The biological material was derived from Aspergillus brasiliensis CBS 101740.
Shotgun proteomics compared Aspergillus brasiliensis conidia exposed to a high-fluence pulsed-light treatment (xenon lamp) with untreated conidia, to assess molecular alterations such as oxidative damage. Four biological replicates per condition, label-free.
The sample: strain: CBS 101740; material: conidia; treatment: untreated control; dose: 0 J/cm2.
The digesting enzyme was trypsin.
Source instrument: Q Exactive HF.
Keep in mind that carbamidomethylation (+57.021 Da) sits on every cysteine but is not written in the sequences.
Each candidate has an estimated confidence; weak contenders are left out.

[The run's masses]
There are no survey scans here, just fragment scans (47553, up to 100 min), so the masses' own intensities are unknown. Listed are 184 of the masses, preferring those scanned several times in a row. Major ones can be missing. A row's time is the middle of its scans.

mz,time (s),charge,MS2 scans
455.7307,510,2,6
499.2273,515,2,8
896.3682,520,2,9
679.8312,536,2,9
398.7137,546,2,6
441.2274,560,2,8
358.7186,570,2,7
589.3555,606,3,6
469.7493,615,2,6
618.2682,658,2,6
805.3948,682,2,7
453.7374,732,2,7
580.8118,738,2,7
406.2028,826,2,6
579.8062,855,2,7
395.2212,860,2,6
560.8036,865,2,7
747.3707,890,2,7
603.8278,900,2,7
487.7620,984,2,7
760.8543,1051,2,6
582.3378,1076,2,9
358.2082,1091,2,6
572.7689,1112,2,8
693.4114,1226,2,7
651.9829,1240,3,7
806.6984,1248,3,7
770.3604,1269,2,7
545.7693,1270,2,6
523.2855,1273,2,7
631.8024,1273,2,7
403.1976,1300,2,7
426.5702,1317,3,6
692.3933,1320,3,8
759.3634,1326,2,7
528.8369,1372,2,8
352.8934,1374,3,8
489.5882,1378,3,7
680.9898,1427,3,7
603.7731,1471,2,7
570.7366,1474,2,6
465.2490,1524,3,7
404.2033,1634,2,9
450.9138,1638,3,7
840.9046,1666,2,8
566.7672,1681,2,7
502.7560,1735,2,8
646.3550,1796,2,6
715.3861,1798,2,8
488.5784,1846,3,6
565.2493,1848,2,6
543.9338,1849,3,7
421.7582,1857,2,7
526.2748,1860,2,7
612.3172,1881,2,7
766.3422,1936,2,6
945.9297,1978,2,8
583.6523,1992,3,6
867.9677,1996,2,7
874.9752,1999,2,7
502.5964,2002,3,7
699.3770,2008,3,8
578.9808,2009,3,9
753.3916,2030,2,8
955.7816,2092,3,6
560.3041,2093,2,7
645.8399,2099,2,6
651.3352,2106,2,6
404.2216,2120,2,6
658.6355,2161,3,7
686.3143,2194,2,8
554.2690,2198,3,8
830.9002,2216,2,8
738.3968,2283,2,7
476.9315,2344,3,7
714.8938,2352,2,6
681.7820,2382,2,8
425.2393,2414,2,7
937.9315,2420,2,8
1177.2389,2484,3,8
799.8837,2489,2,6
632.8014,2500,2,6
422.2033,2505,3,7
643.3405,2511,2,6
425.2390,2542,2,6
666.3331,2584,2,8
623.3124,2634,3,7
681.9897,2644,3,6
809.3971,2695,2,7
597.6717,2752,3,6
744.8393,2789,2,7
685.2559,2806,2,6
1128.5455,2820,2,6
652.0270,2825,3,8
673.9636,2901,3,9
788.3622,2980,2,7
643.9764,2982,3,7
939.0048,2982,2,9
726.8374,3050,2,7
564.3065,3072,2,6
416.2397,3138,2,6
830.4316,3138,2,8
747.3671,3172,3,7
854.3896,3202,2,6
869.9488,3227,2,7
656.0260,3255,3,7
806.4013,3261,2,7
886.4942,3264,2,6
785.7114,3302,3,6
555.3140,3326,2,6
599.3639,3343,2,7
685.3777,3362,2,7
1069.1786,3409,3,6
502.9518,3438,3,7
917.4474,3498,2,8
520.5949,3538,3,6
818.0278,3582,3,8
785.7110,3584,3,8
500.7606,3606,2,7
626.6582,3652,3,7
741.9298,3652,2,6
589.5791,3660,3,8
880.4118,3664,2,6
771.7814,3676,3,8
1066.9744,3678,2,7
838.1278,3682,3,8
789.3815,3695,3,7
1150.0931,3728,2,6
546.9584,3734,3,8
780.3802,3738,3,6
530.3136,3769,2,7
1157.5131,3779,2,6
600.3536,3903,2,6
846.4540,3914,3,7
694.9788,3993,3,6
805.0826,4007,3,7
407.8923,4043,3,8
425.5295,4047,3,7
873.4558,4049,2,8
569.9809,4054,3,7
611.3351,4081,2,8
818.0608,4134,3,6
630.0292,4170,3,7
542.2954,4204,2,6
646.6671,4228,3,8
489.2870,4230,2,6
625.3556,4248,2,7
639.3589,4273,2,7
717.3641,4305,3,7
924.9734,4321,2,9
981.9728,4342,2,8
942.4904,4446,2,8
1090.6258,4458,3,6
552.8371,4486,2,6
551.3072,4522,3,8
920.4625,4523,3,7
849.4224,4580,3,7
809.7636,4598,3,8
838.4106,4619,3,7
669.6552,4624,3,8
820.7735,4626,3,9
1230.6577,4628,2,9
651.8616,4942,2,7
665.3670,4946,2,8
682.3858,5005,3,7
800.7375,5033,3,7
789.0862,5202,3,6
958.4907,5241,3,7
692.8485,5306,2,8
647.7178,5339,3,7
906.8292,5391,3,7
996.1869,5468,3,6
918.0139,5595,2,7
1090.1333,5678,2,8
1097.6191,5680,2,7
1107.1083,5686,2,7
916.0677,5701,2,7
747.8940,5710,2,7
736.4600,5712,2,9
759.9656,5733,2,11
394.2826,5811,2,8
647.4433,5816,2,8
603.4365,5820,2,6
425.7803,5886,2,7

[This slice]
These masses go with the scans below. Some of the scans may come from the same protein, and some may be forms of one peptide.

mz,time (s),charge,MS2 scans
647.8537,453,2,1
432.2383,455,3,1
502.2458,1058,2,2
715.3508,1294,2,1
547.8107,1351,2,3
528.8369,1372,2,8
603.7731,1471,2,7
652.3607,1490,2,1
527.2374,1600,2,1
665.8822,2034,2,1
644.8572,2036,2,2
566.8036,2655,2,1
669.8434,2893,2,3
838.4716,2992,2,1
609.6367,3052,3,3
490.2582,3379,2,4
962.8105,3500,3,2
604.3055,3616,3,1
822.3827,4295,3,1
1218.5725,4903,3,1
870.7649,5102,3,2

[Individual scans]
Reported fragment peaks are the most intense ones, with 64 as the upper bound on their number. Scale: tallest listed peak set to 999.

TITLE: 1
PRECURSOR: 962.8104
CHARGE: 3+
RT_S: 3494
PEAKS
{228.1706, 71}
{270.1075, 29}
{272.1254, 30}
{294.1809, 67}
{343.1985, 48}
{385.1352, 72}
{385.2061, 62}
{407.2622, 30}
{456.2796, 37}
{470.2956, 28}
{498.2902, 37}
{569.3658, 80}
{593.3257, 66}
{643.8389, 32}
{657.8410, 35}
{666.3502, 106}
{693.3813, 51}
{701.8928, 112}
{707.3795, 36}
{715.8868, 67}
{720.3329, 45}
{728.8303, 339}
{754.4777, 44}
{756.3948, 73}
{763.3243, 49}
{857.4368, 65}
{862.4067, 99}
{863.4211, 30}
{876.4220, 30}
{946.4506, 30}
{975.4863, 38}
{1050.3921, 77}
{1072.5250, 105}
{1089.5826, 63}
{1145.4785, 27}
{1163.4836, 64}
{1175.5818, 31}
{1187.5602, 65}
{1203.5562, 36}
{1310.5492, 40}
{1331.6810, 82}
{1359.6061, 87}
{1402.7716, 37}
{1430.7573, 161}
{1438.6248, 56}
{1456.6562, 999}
Proposed sequence: unassigned

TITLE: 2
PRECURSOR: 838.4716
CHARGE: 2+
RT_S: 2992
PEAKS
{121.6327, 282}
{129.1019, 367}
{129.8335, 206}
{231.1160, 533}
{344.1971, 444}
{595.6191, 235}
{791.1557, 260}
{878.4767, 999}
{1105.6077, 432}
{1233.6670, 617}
Proposed sequence: MVLVGAGGIPHEQLVR
Confidence: fairly confident
Assigned peaks: 231.12 = b2, 344.20 = b3, 878.48 = y7, 1105.61 = y10, 1233.67 = y12

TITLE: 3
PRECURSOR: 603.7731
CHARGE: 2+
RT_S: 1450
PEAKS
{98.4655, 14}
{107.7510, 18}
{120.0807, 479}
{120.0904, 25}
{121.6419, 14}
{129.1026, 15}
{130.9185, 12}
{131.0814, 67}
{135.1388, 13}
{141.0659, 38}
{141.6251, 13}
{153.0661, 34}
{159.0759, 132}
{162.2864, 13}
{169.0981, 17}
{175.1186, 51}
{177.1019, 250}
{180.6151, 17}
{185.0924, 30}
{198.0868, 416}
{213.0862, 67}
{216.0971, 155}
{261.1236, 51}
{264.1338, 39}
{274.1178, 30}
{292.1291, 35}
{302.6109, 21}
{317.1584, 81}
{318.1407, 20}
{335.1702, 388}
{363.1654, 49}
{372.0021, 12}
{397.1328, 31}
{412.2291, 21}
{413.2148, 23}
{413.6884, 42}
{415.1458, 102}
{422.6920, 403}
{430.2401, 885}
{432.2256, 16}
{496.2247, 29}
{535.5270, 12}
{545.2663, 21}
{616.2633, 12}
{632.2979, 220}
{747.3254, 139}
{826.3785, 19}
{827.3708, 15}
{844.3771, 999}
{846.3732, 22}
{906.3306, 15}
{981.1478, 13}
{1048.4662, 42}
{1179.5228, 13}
Proposed sequence: ASGFPDSDPASR
Confidence: confident
Assigned peaks: 120.08 = imm. F, 131.08 = a2, 141.07 = b2-18, 159.08 = b2, 169.10 = internal PA, 175.12 = y1, 185.09 = internal PD-28, 198.09 = b3-18, 213.09 = internal PD, 216.10 = b3, 274.12 = internal SGF-18, 292.13 = internal SGF, 335.17 = a4, 363.17 = b4, 412.23 = y4-18, 413.21 = y4-17, 413.69 = y8-18^2+, 415.15 = internal PDSD, 422.69 = y8^2+, 430.24 = y4, 496.22 = y9^2+, 545.27 = y5, 632.30 = y6, 747.33 = y7, 844.38 = y8, 1048.47 = y10

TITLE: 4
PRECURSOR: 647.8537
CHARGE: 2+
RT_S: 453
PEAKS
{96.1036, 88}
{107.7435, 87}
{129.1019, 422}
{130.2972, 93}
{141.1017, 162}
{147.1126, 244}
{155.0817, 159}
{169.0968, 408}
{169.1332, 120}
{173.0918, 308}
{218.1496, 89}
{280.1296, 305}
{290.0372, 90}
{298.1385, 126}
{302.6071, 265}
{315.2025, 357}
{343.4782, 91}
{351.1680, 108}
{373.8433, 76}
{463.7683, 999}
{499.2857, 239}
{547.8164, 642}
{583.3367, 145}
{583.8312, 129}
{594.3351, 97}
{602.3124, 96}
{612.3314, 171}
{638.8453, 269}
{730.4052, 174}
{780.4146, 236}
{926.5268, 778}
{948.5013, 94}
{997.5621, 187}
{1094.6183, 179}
Proposed sequence: EAPAPVKESAPAK
Confidence: confident
Assigned peaks: 129.10 = y1-18, 141.10 = internal AP-28, 147.11 = y1, 169.10 = internal AP, 173.09 = a2, 218.15 = y2, 280.13 = b3-18, 298.14 = b3, 315.20 = y3, 351.17 = b4-18, 463.77 = y9^2+, 499.29 = y10^2+, 547.82 = y11^2+, 583.34 = y12^2+, 602.31 = y6, 612.33 = internal PVKESA, 638.85 = precursor-18^2+, 730.41 = y7, 926.53 = y9, 997.56 = y10, 1094.62 = y11

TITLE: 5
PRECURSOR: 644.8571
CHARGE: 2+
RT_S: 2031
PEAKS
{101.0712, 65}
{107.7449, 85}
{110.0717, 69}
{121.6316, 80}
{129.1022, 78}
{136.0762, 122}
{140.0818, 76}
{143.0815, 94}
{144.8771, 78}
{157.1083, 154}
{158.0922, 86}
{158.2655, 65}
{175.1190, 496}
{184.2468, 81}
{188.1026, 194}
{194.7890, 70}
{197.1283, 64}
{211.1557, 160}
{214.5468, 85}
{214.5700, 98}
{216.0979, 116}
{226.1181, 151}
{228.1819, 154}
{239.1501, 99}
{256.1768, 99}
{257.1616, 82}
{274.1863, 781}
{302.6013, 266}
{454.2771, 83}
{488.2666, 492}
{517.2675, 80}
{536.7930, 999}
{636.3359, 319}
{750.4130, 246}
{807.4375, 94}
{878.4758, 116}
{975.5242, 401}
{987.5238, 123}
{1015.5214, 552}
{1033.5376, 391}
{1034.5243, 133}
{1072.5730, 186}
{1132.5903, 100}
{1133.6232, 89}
Proposed sequence: RVPEFIGSEVR
Confidence: confident
Assigned peaks: 157.11 = y1-18, 158.09 = y1-17, 175.12 = y1, 228.18 = a2, 239.15 = b2-17, 256.18 = b2, 257.16 = y2-17, 274.19 = y2, 517.27 = y9^2+, 636.34 = precursor-17^2+, 807.44 = y7, 987.52 = a9, 1015.52 = b9, 1033.54 = y9, 1132.59 = y10
Further peaks fit a co-eluting peptide: NTPPQGEIYIR [z=2] - 216.10 = b2, 750.41 = y6, 878.48 = y7, 975.52 = y8, 1072.57 = y9

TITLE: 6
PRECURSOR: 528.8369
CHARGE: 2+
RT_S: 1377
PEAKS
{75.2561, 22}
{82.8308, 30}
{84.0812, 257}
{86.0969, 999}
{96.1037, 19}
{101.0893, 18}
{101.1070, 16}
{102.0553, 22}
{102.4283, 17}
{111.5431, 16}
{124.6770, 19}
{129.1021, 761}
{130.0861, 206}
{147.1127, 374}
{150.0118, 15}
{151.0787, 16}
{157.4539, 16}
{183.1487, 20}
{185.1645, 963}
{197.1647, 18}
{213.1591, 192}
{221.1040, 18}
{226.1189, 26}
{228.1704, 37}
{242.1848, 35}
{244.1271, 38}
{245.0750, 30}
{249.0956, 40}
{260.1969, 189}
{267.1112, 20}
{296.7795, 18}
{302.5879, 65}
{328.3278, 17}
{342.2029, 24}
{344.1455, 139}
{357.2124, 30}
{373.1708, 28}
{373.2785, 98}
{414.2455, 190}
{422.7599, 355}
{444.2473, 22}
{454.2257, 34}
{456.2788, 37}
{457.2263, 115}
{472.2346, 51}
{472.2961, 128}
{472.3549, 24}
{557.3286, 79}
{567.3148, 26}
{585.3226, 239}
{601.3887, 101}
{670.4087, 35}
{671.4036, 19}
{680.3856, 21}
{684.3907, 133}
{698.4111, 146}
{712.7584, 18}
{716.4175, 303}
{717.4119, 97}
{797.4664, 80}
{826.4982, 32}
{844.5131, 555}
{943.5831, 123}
Proposed sequence: IVKDEVILK
Confidence: confident
Assigned peaks: 84.08 = imm. K-17, 86.10 = imm. L/I, 101.11 = imm. K, 102.06 = imm. E, 129.10 = y1-18, 130.09 = y1-17, 147.11 = y1, 185.16 = a2, 213.16 = b2, 228.17 = internal VK, 242.18 = y2-18, 244.13 = internal KD, 245.08 = internal DE, 260.20 = y2, 342.20 = internal EVI, 344.15 = internal DEV, 373.17 = internal KDE, 373.28 = y3, 414.25 = y7-17^2+, 422.76 = y7^2+, 456.28 = b4, 457.23 = internal DEVI, 472.30 = y8^2+, 472.35 = y4, 557.33 = a5, 567.31 = b5-18, 585.32 = b5, 601.39 = y5, 684.39 = b6, 698.41 = y6-18, 716.42 = y6, 797.47 = b7, 826.50 = y7-18, 844.51 = y7, 943.58 = y8

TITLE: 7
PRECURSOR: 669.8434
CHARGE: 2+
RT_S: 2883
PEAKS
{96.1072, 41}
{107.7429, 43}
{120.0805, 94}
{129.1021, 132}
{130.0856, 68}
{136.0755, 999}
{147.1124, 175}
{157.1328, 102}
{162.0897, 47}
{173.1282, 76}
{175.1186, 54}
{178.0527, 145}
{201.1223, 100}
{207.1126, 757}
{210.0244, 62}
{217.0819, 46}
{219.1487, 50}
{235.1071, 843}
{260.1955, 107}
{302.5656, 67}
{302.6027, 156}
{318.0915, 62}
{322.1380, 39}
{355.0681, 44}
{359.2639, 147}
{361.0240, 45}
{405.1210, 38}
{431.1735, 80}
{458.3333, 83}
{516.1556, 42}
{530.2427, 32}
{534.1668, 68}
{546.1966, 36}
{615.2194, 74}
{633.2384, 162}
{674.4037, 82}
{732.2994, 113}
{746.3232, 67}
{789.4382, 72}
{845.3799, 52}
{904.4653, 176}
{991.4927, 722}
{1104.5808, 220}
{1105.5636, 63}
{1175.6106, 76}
Proposed sequence: YAISDDSEVVLK
Confidence: confident
Assigned peaks: 129.10 = y1-18, 130.09 = y1-17, 136.08 = imm. Y, 147.11 = y1, 173.13 = internal IS-28, 201.12 = internal IS, 207.11 = a2, 217.08 = internal SE, 235.11 = b2, 260.20 = y2, 318.09 = internal SDD, 359.26 = y3, 405.12 = internal SDDS, 431.17 = internal ISDD, 458.33 = y4, 674.40 = y6, 789.44 = y7, 904.47 = y8, 991.49 = y9, 1104.58 = y10, 1175.61 = y11

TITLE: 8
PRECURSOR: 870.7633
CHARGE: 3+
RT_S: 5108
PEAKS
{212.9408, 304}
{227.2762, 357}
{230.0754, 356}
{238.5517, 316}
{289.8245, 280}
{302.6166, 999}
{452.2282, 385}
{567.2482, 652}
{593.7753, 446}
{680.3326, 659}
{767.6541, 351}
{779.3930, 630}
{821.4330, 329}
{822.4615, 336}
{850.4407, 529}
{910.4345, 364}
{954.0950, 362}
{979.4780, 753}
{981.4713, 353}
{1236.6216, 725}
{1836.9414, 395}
Proposed sequence: KLWDQDIAM[Oxidation]SAVGSIEAVLDYNR
Confidence: fairly confident
Assigned peaks: 452.23 = y3, 567.25 = y4, 593.78 = b10-18^2+, 680.33 = y5, 779.39 = y6, 850.44 = y7, 979.48 = y8, 1236.62 = y11

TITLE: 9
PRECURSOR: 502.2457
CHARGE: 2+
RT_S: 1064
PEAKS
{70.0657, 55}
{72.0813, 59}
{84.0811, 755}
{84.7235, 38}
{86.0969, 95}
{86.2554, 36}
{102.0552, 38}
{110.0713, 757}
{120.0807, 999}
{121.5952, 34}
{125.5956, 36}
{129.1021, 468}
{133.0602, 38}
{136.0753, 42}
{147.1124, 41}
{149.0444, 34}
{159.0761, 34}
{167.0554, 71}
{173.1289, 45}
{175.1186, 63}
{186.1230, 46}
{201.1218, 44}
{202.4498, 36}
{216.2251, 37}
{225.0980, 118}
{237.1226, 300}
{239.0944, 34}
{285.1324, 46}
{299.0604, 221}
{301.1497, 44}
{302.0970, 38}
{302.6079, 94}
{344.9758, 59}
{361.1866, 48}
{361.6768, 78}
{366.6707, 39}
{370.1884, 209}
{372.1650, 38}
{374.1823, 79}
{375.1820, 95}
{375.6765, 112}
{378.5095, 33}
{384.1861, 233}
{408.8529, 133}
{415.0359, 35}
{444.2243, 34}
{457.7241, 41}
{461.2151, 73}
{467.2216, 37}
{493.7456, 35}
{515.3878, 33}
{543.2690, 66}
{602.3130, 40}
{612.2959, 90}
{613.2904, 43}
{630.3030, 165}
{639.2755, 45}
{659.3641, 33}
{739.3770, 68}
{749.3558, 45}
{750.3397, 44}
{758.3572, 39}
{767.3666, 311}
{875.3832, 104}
Proposed sequence: KGDEISHFA
Confidence: confident
Assigned peaks: 84.08 = imm. K-17, 86.10 = imm. L/I, 102.06 = imm. E, 110.07 = imm. H, 120.08 = imm. F, 173.13 = internal IS-28, 186.12 = b2, 201.12 = internal IS, 225.10 = internal SH, 237.12 = y2, 285.13 = internal HF, 301.15 = b3, 302.10 = internal GDE, 372.17 = internal SHF, 374.18 = y3, 375.18 = b7-18^2+, 375.68 = b7-17^2+, 384.19 = b7^2+, 457.72 = b8^2+, 461.22 = y4, 467.22 = internal EISH, 543.27 = b5, 602.31 = a6, 612.30 = b6-18, 613.29 = b6-17, 630.30 = b6, 749.36 = b7-18, 750.34 = b7-17, 767.37 = b7, 875.38 = y8

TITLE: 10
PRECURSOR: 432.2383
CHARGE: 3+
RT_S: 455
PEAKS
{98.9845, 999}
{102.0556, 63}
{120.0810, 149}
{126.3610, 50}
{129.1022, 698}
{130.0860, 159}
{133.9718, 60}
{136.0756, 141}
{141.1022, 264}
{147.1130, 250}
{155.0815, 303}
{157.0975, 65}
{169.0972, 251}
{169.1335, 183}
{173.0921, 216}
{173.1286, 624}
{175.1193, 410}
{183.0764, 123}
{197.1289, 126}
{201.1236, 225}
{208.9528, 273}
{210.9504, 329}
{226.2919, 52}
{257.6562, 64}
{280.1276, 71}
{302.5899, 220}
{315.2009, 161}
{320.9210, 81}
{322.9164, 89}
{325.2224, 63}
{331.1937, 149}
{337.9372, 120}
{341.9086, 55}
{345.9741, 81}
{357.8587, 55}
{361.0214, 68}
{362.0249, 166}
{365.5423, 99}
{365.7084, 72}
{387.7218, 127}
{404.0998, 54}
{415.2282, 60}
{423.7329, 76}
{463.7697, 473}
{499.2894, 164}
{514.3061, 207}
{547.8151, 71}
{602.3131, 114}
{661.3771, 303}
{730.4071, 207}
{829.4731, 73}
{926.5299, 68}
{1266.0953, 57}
The same neutral mass as scan 4, at another charge and at about the same time. The peaks in common include scan 4's y1, y3, y6, y7, y9, y9^2+, y10^2+ and y11^2+.
Proposed sequence: EAPAPVKESAPAK
Confidence: confident
Assigned peaks: 102.06 = a1, 129.10 = y1-18, 130.09 = y1-17, 147.11 = y1, 173.09 = a2, 183.08 = b2-18, 201.12 = y2-17, 280.13 = b3-18, 315.20 = y3, 325.22 = internal PVK, 365.54 = y11^3+, 365.71 = y7^2+, 463.77 = y9^2+, 499.29 = y10^2+, 547.82 = y11^2+, 602.31 = y6, 730.41 = y7, 829.47 = y8, 926.53 = y9

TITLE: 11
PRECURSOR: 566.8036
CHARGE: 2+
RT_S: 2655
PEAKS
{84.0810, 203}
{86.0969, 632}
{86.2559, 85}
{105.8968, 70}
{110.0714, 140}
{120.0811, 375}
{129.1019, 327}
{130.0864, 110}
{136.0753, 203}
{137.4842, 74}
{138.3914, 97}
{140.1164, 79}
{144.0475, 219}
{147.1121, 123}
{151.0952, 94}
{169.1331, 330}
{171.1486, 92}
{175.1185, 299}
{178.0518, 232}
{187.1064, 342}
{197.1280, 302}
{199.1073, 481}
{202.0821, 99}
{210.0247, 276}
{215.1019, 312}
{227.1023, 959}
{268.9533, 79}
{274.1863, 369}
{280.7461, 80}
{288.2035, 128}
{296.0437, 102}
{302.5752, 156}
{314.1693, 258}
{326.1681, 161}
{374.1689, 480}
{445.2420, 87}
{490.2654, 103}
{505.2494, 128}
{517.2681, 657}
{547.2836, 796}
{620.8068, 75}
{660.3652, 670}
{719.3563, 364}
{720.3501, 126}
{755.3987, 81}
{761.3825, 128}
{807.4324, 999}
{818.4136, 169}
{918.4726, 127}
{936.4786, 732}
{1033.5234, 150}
Compared with scan 5, this peptide measures about 156.11 Da lighter. The peaks in common include that scan's y1, y2, y7, y9 and y9^2+.
Proposed sequence: VPEFIGSEVR
Confidence: confident
Assigned peaks: 86.10 = imm. L/I, 120.08 = imm. F, 169.13 = a2, 175.12 = y1, 197.13 = b2, 199.11 = internal PE-28, 227.10 = internal PE, 274.19 = y2, 326.17 = b3, 374.17 = internal PEF, 490.27 = y4, 517.27 = y9^2+, 547.28 = y5, 660.37 = y6, 807.43 = y7, 918.47 = y8-18, 936.48 = y8, 1033.52 = y9

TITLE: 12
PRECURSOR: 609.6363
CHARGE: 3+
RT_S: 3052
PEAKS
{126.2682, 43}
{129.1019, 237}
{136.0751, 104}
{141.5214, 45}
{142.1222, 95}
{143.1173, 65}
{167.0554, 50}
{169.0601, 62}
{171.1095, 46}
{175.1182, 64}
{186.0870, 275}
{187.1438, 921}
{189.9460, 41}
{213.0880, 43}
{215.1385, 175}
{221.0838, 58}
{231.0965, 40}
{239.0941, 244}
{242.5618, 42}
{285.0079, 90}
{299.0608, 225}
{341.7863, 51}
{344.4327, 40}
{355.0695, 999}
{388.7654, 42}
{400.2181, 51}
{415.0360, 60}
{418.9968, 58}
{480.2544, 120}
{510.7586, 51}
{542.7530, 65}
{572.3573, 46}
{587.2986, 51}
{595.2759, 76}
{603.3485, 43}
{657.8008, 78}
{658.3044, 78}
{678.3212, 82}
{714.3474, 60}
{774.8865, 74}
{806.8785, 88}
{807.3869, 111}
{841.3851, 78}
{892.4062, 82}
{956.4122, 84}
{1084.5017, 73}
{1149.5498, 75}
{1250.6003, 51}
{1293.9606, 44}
Proposed sequence: TIGQITEKDVM[Oxidation]DFASR
Confidence: confident
Assigned peaks: 175.12 = y1, 187.14 = a2, 215.14 = b2, 400.22 = b4, 480.25 = y4, 510.76 = y9-64^2+, 542.75 = y9^2+, 595.28 = y5, 657.80 = y11^2+, 658.30 = y11^2+ M+1, 678.32 = y6-64, 714.35 = y12^2+, 774.89 = y14-64^2+, 806.88 = y14^2+, 807.39 = y14^2+ M+1, 841.39 = y7, 892.41 = y8-64, 956.41 = y8, 1084.50 = y9, 1149.55 = y10-64, 1250.60 = y11-64

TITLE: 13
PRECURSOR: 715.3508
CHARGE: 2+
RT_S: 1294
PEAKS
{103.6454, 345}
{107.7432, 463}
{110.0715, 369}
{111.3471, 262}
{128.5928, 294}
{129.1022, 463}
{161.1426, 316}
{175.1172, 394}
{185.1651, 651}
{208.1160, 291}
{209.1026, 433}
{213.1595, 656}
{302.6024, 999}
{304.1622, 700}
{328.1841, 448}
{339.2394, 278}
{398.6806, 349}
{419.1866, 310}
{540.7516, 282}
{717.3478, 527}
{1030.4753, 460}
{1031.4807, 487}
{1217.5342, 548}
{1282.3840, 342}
Proposed sequence: VLDEQQQAVDER
Confidence: confident
Assigned peaks: 175.12 = y1, 185.17 = a2, 213.16 = b2, 304.16 = y2, 328.18 = b3, 419.19 = y3, 717.35 = y6, 1217.53 = y10

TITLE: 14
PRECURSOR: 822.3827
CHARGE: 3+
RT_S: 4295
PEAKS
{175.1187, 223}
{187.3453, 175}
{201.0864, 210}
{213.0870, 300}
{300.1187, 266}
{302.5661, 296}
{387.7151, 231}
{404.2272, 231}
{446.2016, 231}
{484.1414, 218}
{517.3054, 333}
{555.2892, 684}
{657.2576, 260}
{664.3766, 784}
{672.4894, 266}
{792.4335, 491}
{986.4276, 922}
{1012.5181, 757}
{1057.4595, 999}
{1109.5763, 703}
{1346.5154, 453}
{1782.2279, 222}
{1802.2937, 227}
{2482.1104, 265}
Proposed sequence: DPSGFH[Oxidation]TLDAPDSPGYQFLQTR
Confidence: leaning
Assigned peaks: 175.12 = y1, 213.09 = b2, 300.12 = b3, 387.72 = y6-18^2+, 404.23 = y3, 446.20 = internal PGYQ, 517.31 = y4, 555.29 = y9^2+, 657.26 = b6, 664.38 = y5, 792.43 = y6, 986.43 = b9, 1012.52 = y8, 1057.46 = b10, 1109.58 = y9

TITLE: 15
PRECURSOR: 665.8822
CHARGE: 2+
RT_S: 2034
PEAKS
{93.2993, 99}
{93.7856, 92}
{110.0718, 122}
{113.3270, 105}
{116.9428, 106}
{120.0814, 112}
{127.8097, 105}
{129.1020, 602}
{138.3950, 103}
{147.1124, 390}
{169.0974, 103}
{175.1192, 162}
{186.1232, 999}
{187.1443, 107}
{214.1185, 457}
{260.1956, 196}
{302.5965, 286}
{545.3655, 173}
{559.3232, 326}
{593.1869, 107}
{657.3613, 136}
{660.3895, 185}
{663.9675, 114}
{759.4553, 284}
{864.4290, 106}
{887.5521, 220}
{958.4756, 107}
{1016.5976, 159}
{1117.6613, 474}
Proposed sequence: NVTEKVDATLLK
Confidence: confident
Assigned peaks: 129.10 = y1-18, 147.11 = y1, 186.12 = a2, 214.12 = b2, 260.20 = y2, 545.37 = y5, 559.32 = y10^2+, 657.36 = precursor-17^2+, 660.39 = y6, 759.46 = y7, 887.55 = y8, 958.48 = b9, 1016.60 = y9, 1117.66 = y10

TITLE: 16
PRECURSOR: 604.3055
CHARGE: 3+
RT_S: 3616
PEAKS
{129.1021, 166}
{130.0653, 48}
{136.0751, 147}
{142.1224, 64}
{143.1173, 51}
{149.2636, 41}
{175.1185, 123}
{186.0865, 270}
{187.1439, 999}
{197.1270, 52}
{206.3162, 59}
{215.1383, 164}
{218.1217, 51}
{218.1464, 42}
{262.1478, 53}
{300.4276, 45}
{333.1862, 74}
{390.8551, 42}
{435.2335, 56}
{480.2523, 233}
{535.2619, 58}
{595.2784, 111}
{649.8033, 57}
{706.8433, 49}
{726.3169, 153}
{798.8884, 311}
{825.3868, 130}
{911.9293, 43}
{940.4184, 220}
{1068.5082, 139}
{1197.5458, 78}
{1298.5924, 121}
Relative to scan 12, the neutral mass is about 15.99 Da lighter. The peaks in common include scan 12's b2, y1, y4 and y5. Moved by the same mass, divided by the ion's charge: that scan's y7 to 825.39, y8 to 940.42, y9 to 1068.51, y11^2+ to 649.80, y14^2+ to 798.89.
Proposed sequence: TIGQITEKDVMDFASR
Confidence: confident
Assigned peaks: 175.12 = y1, 186.09 = internal GQ, 187.14 = a2, 197.13 = b2-18, 215.14 = b2, 262.15 = y2, 333.19 = y3, 480.25 = y4, 595.28 = y5, 649.80 = y11^2+, 726.32 = y6, 798.89 = y14^2+, 825.39 = y7, 940.42 = y8, 1068.51 = y9, 1197.55 = y10, 1298.59 = y11

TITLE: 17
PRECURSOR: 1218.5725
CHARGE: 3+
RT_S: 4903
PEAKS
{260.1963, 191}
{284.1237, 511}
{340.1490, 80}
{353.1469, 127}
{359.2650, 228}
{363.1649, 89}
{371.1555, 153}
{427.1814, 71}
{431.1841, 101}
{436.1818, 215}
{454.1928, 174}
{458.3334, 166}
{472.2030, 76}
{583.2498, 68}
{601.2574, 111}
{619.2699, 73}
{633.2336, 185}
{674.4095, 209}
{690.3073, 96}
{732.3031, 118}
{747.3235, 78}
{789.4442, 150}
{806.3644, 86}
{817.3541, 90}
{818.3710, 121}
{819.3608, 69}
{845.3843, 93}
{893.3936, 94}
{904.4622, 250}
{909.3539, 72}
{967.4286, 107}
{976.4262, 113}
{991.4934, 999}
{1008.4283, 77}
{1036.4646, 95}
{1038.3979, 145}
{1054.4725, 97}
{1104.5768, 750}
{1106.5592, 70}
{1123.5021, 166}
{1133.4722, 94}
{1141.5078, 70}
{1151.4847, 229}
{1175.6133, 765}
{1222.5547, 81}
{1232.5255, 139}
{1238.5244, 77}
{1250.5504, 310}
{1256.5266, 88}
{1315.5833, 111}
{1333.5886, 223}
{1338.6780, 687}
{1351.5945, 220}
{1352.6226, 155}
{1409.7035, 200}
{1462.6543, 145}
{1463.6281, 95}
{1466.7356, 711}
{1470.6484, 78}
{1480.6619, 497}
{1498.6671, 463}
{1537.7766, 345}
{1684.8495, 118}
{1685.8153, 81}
Proposed sequence: unknown

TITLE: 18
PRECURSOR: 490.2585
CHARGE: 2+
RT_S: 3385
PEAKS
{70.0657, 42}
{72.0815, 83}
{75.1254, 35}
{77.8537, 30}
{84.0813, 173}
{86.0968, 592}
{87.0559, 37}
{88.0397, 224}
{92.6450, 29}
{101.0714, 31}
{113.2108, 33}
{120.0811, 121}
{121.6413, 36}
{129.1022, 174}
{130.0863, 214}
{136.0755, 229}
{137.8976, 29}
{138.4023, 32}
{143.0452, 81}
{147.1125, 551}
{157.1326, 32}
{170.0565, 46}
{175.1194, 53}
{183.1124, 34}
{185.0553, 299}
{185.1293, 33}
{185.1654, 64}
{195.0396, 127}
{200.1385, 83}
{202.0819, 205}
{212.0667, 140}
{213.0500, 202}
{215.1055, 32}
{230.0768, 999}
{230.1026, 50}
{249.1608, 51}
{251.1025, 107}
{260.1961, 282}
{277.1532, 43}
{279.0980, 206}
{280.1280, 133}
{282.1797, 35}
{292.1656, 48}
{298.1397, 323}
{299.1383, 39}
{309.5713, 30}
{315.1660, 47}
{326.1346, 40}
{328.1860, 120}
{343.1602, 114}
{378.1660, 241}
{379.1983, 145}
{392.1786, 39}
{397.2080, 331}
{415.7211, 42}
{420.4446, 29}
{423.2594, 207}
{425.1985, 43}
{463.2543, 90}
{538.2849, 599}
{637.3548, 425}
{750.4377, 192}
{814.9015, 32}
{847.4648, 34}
Proposed sequence: DNLVDYIK
Confidence: confident
Assigned peaks: 72.08 = imm. V, 84.08 = imm. K-17, 86.10 = imm. L/I, 87.06 = imm. N, 88.04 = a1, 129.10 = y1-18, 130.09 = y1-17, 136.08 = imm. Y, 147.11 = y1, 202.08 = a2, 212.07 = b2-18, 213.05 = b2-17, 230.08 = b2, 249.16 = internal YI-28, 251.10 = internal DY-28, 260.20 = y2, 277.15 = internal YI, 279.10 = internal DY, 315.17 = a3, 326.13 = b3-17, 328.19 = internal LVD, 343.16 = b3, 378.17 = internal VDY, 392.18 = internal DYI, 423.26 = y3, 425.20 = b4-17, 538.28 = y4, 637.35 = y5, 750.44 = y6

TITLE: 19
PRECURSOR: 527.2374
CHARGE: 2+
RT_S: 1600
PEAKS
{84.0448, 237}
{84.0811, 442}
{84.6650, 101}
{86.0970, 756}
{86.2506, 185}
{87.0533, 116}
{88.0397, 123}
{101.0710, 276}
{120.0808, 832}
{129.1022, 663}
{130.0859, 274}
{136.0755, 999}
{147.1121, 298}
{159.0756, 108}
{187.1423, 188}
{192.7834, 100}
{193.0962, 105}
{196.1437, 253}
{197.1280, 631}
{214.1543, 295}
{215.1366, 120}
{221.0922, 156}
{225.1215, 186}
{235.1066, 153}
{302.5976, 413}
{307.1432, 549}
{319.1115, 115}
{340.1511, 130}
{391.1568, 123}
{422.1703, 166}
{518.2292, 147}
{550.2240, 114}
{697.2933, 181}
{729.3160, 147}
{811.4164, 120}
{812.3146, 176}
Proposed sequence: QLDFQDCK
Confidence: confident
Assigned peaks: 84.04 = imm. Q-17, 84.08 = imm. K-17, 86.10 = imm. L/I, 88.04 = imm. D, 101.07 = a1, 120.08 = imm. F, 129.10 = y1-18, 130.09 = y1-17, 147.11 = y1, 214.15 = a2, 225.12 = b2-17, 307.14 = y2, 340.15 = b3-17, 391.16 = internal DFQ, 422.17 = y3, 518.23 = precursor-18^2+, 550.22 = y4, 697.29 = y5, 729.32 = b6-18, 812.31 = y6

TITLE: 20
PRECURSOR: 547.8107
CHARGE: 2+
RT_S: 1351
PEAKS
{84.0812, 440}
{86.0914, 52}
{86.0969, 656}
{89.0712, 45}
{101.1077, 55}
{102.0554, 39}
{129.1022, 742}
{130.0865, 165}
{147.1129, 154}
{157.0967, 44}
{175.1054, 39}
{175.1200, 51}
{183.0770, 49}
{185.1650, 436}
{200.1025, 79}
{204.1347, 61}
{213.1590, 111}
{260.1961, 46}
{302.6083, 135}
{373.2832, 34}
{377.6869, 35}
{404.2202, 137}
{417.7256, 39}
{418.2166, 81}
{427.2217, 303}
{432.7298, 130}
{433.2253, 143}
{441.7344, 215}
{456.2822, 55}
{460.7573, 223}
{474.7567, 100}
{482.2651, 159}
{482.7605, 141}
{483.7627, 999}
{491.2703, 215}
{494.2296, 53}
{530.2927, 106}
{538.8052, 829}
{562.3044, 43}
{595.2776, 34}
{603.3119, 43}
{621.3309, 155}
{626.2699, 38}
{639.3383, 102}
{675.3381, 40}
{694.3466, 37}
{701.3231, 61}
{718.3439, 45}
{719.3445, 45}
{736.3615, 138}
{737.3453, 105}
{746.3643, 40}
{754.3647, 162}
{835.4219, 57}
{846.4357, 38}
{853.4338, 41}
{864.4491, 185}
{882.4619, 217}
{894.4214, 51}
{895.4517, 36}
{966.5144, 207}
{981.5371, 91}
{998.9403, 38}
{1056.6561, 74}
Against scan 6, this peptide measures about 37.95 Da heavier. Recurring here: scan 6's b2, b4, y1, y2 and y3. Moved by the same mass, divided by the ion's charge: that scan's b7 to 835.42, y5 to 639.34, y6 to 754.36, y7 to 882.46, y7^2+ to 441.73.
Proposed sequence: IVKDEVILK plus a calcium ion in place of two protons (+37.947 Da), site not determined
Confidence: fairly confident
Assigned peaks: 84.08 = imm. K-17, 86.10 = imm. L/I, 101.11 = imm. K, 129.10 = y1-18, 130.09 = y1-17, 147.11 = y1, 185.17 = a2, 213.16 = b2, 260.20 = y2, 373.28 = y3, 377.69 = y6^2+, 418.22 = b7^2+, 432.73 = y7-18^2+, 433.23 = y7-17^2+, 441.73 = y7^2+, 456.28 = b4, 474.76 = b8^2+, 482.27 = y8-18^2+, 482.76 = y8-17^2+, 491.27 = y8^2+, 538.81 = precursor-18^2+, 621.33 = y5-18, 639.34 = y5, 736.36 = y6-18, 737.35 = y6-17, 754.36 = y6, 835.42 = b7, 864.45 = y7-18, 882.46 = y7, 981.54 = y8

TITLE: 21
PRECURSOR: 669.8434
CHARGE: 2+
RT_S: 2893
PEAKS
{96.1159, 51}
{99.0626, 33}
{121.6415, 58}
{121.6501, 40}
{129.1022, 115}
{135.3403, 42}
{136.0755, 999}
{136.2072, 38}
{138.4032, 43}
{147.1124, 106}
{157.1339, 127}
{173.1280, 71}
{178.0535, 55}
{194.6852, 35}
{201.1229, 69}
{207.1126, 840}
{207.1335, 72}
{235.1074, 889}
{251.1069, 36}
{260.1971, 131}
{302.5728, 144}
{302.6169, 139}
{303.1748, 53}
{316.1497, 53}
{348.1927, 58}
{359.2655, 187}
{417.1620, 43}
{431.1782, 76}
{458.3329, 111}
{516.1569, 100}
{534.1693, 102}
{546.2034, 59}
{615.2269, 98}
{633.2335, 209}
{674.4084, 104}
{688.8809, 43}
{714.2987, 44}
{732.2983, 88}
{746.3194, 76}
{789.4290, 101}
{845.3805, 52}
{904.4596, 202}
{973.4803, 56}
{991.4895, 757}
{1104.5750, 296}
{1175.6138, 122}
Same precursor as scan 7 and at about the same time. Recurring here: scan 7's y3, y4, y6, y7, y8, y9, y10 and y11.
Proposed sequence: YAISDDSEVVLK
Confidence: confident
Assigned peaks: 129.10 = y1-18, 136.08 = imm. Y, 147.11 = y1, 173.13 = internal IS-28, 201.12 = internal IS, 207.11 = a2, 235.11 = b2, 260.20 = y2, 316.15 = internal ISD, 348.19 = b3, 359.27 = y3, 431.18 = internal ISDD, 458.33 = y4, 674.41 = y6, 789.43 = y7, 904.46 = y8, 973.48 = y9-18, 991.49 = y9, 1104.58 = y10, 1175.61 = y11

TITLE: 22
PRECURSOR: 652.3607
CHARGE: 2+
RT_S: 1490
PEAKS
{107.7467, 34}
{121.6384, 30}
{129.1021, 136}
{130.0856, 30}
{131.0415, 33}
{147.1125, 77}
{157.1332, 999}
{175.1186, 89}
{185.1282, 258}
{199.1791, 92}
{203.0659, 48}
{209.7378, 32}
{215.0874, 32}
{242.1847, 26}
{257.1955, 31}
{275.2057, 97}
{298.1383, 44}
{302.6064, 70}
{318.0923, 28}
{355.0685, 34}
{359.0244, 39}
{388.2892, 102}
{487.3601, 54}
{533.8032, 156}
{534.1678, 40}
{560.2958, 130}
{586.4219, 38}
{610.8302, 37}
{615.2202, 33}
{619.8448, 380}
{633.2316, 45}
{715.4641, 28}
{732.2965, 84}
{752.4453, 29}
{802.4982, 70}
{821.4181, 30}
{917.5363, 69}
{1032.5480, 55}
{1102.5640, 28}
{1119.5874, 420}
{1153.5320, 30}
Proposed sequence: AISDDSEVVLKK
Confidence: confident
Assigned peaks: 129.10 = y1-18, 130.09 = y1-17, 147.11 = y1, 157.13 = a2, 185.13 = b2, 203.07 = internal SD, 242.18 = internal LK, 257.20 = y2-18, 275.21 = y2, 318.09 = internal SDD, 388.29 = y3, 487.36 = y4, 560.30 = y10^2+, 586.42 = y5, 715.46 = y6, 802.50 = y7, 917.54 = y8, 1032.55 = y9, 1102.56 = y10-17, 1119.59 = y10

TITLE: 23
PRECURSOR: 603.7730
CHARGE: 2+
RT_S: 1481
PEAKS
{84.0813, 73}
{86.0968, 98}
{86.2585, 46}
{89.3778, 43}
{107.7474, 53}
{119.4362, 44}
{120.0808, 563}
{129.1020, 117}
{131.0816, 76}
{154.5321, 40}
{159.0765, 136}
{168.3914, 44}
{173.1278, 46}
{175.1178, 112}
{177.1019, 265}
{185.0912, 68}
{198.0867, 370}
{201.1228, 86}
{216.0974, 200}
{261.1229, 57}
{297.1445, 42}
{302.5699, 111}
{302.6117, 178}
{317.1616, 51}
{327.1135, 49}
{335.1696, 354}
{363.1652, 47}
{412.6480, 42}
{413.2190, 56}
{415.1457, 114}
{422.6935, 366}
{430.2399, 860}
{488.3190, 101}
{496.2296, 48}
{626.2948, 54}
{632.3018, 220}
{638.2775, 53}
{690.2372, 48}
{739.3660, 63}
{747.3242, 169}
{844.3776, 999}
Same precursor as scan 3. The peaks in common include scan 3's b4, y1, y4, y6, y7, y8, y8^2+ and y9^2+.
Proposed sequence: ASGFPDSDPASR
Confidence: confident
Assigned peaks: 120.08 = imm. F, 131.08 = a2, 159.08 = b2, 175.12 = y1, 198.09 = b3-18, 216.10 = b3, 335.17 = a4, 363.17 = b4, 413.22 = y4-17, 415.15 = internal PDSD, 422.69 = y8^2+, 430.24 = y4, 496.23 = y9^2+, 632.30 = y6, 747.32 = y7, 844.38 = y8

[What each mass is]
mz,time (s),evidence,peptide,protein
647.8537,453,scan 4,EAPAPVKESAPAK,NTF2 domain-containing protein (A0A1L9UCL0)
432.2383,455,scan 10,EAPAPVKESAPAK,NTF2 domain-containing protein (A0A1L9UCL0)
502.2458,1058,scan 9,KGDEISHFA,Phosphatidylserine decarboxylase (A0A1L9U396)
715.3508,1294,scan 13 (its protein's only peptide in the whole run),VLDEQQQAVDER,Bacterial surface antigen (D15) domain-containing protein (A0A1L9UYX3) (rests on one peptide)
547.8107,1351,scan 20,"IVKDEVILK plus a calcium ion in place of two protons (+37.947 Da), site not determined",Phosphatidylserine decarboxylase (A0A1L9U396)
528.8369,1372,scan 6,IVKDEVILK,Phosphatidylserine decarboxylase (A0A1L9U396)
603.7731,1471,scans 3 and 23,ASGFPDSDPASR,Phosphatidylserine decarboxylase (A0A1L9U396)
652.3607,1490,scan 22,AISDDSEVVLKK,Phosphatidylserine decarboxylase (A0A1L9U396)
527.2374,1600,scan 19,QLDFQDCK,NTF2 domain-containing protein (A0A1L9UCL0)
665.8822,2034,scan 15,NVTEKVDATLLK,NTF2 domain-containing protein (A0A1L9UCL0)
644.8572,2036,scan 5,RVPEFIGSEVR,mitochondrial processing peptidase (A0A1L9URW4)
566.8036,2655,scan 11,VPEFIGSEVR,mitochondrial processing peptidase (A0A1L9URW4)
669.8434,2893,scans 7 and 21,YAISDDSEVVLK,Phosphatidylserine decarboxylase (A0A1L9U396)
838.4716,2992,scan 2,MVLVGAGGIPHEQLVR,mitochondrial processing peptidase (A0A1L9URW4)
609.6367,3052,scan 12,TIGQITEKDVM[Oxidation]DFASR,mitochondrial processing peptidase (A0A1L9URW4)
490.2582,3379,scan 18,DNLVDYIK,mitochondrial processing peptidase (A0A1L9URW4)
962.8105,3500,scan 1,unassigned,-
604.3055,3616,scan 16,TIGQITEKDVMDFASR,mitochondrial processing peptidase (A0A1L9URW4)
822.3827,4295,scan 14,DPSGFH[Oxidation]TLDAPDSPGYQFLQTR (uncertain),"Phosphatidylserine decarboxylase (A0A1L9U396), if the peptide is right"
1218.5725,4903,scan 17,unassigned,-
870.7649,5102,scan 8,KLWDQDIAM[Oxidation]SAVGSIEAVLDYNR,mitochondrial processing peptidase (A0A1L9URW4)

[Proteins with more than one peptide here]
- Scans 2, 5, 8, 11, 12, 16 and 18: 6 peptides of mitochondrial processing peptidase (ASPBRDRAFT_52481, A0A1L9URW4). These scans cover residues 522-529, 537-552, 579-589 and 746-784 of its 794 residues.
- Scans 3, 6, 7, 9, 20, 21, 22 and 23: 5 peptides of Phosphatidylserine decarboxylase (ASPBRDRAFT_49221, A0A1L9U396). These scans cover residues 190-202, 207-215, 370-378 and 394-405 of its 437 residues. Scan 14 may belong here too.
- Scans 4, 10, 15 and 19: 3 peptides of NTF2 domain-containing protein (ASPBRDRAFT_130826, A0A1L9UCL0). These scans cover residues 114-121, 293-305 and 403-414 of its 529 residues.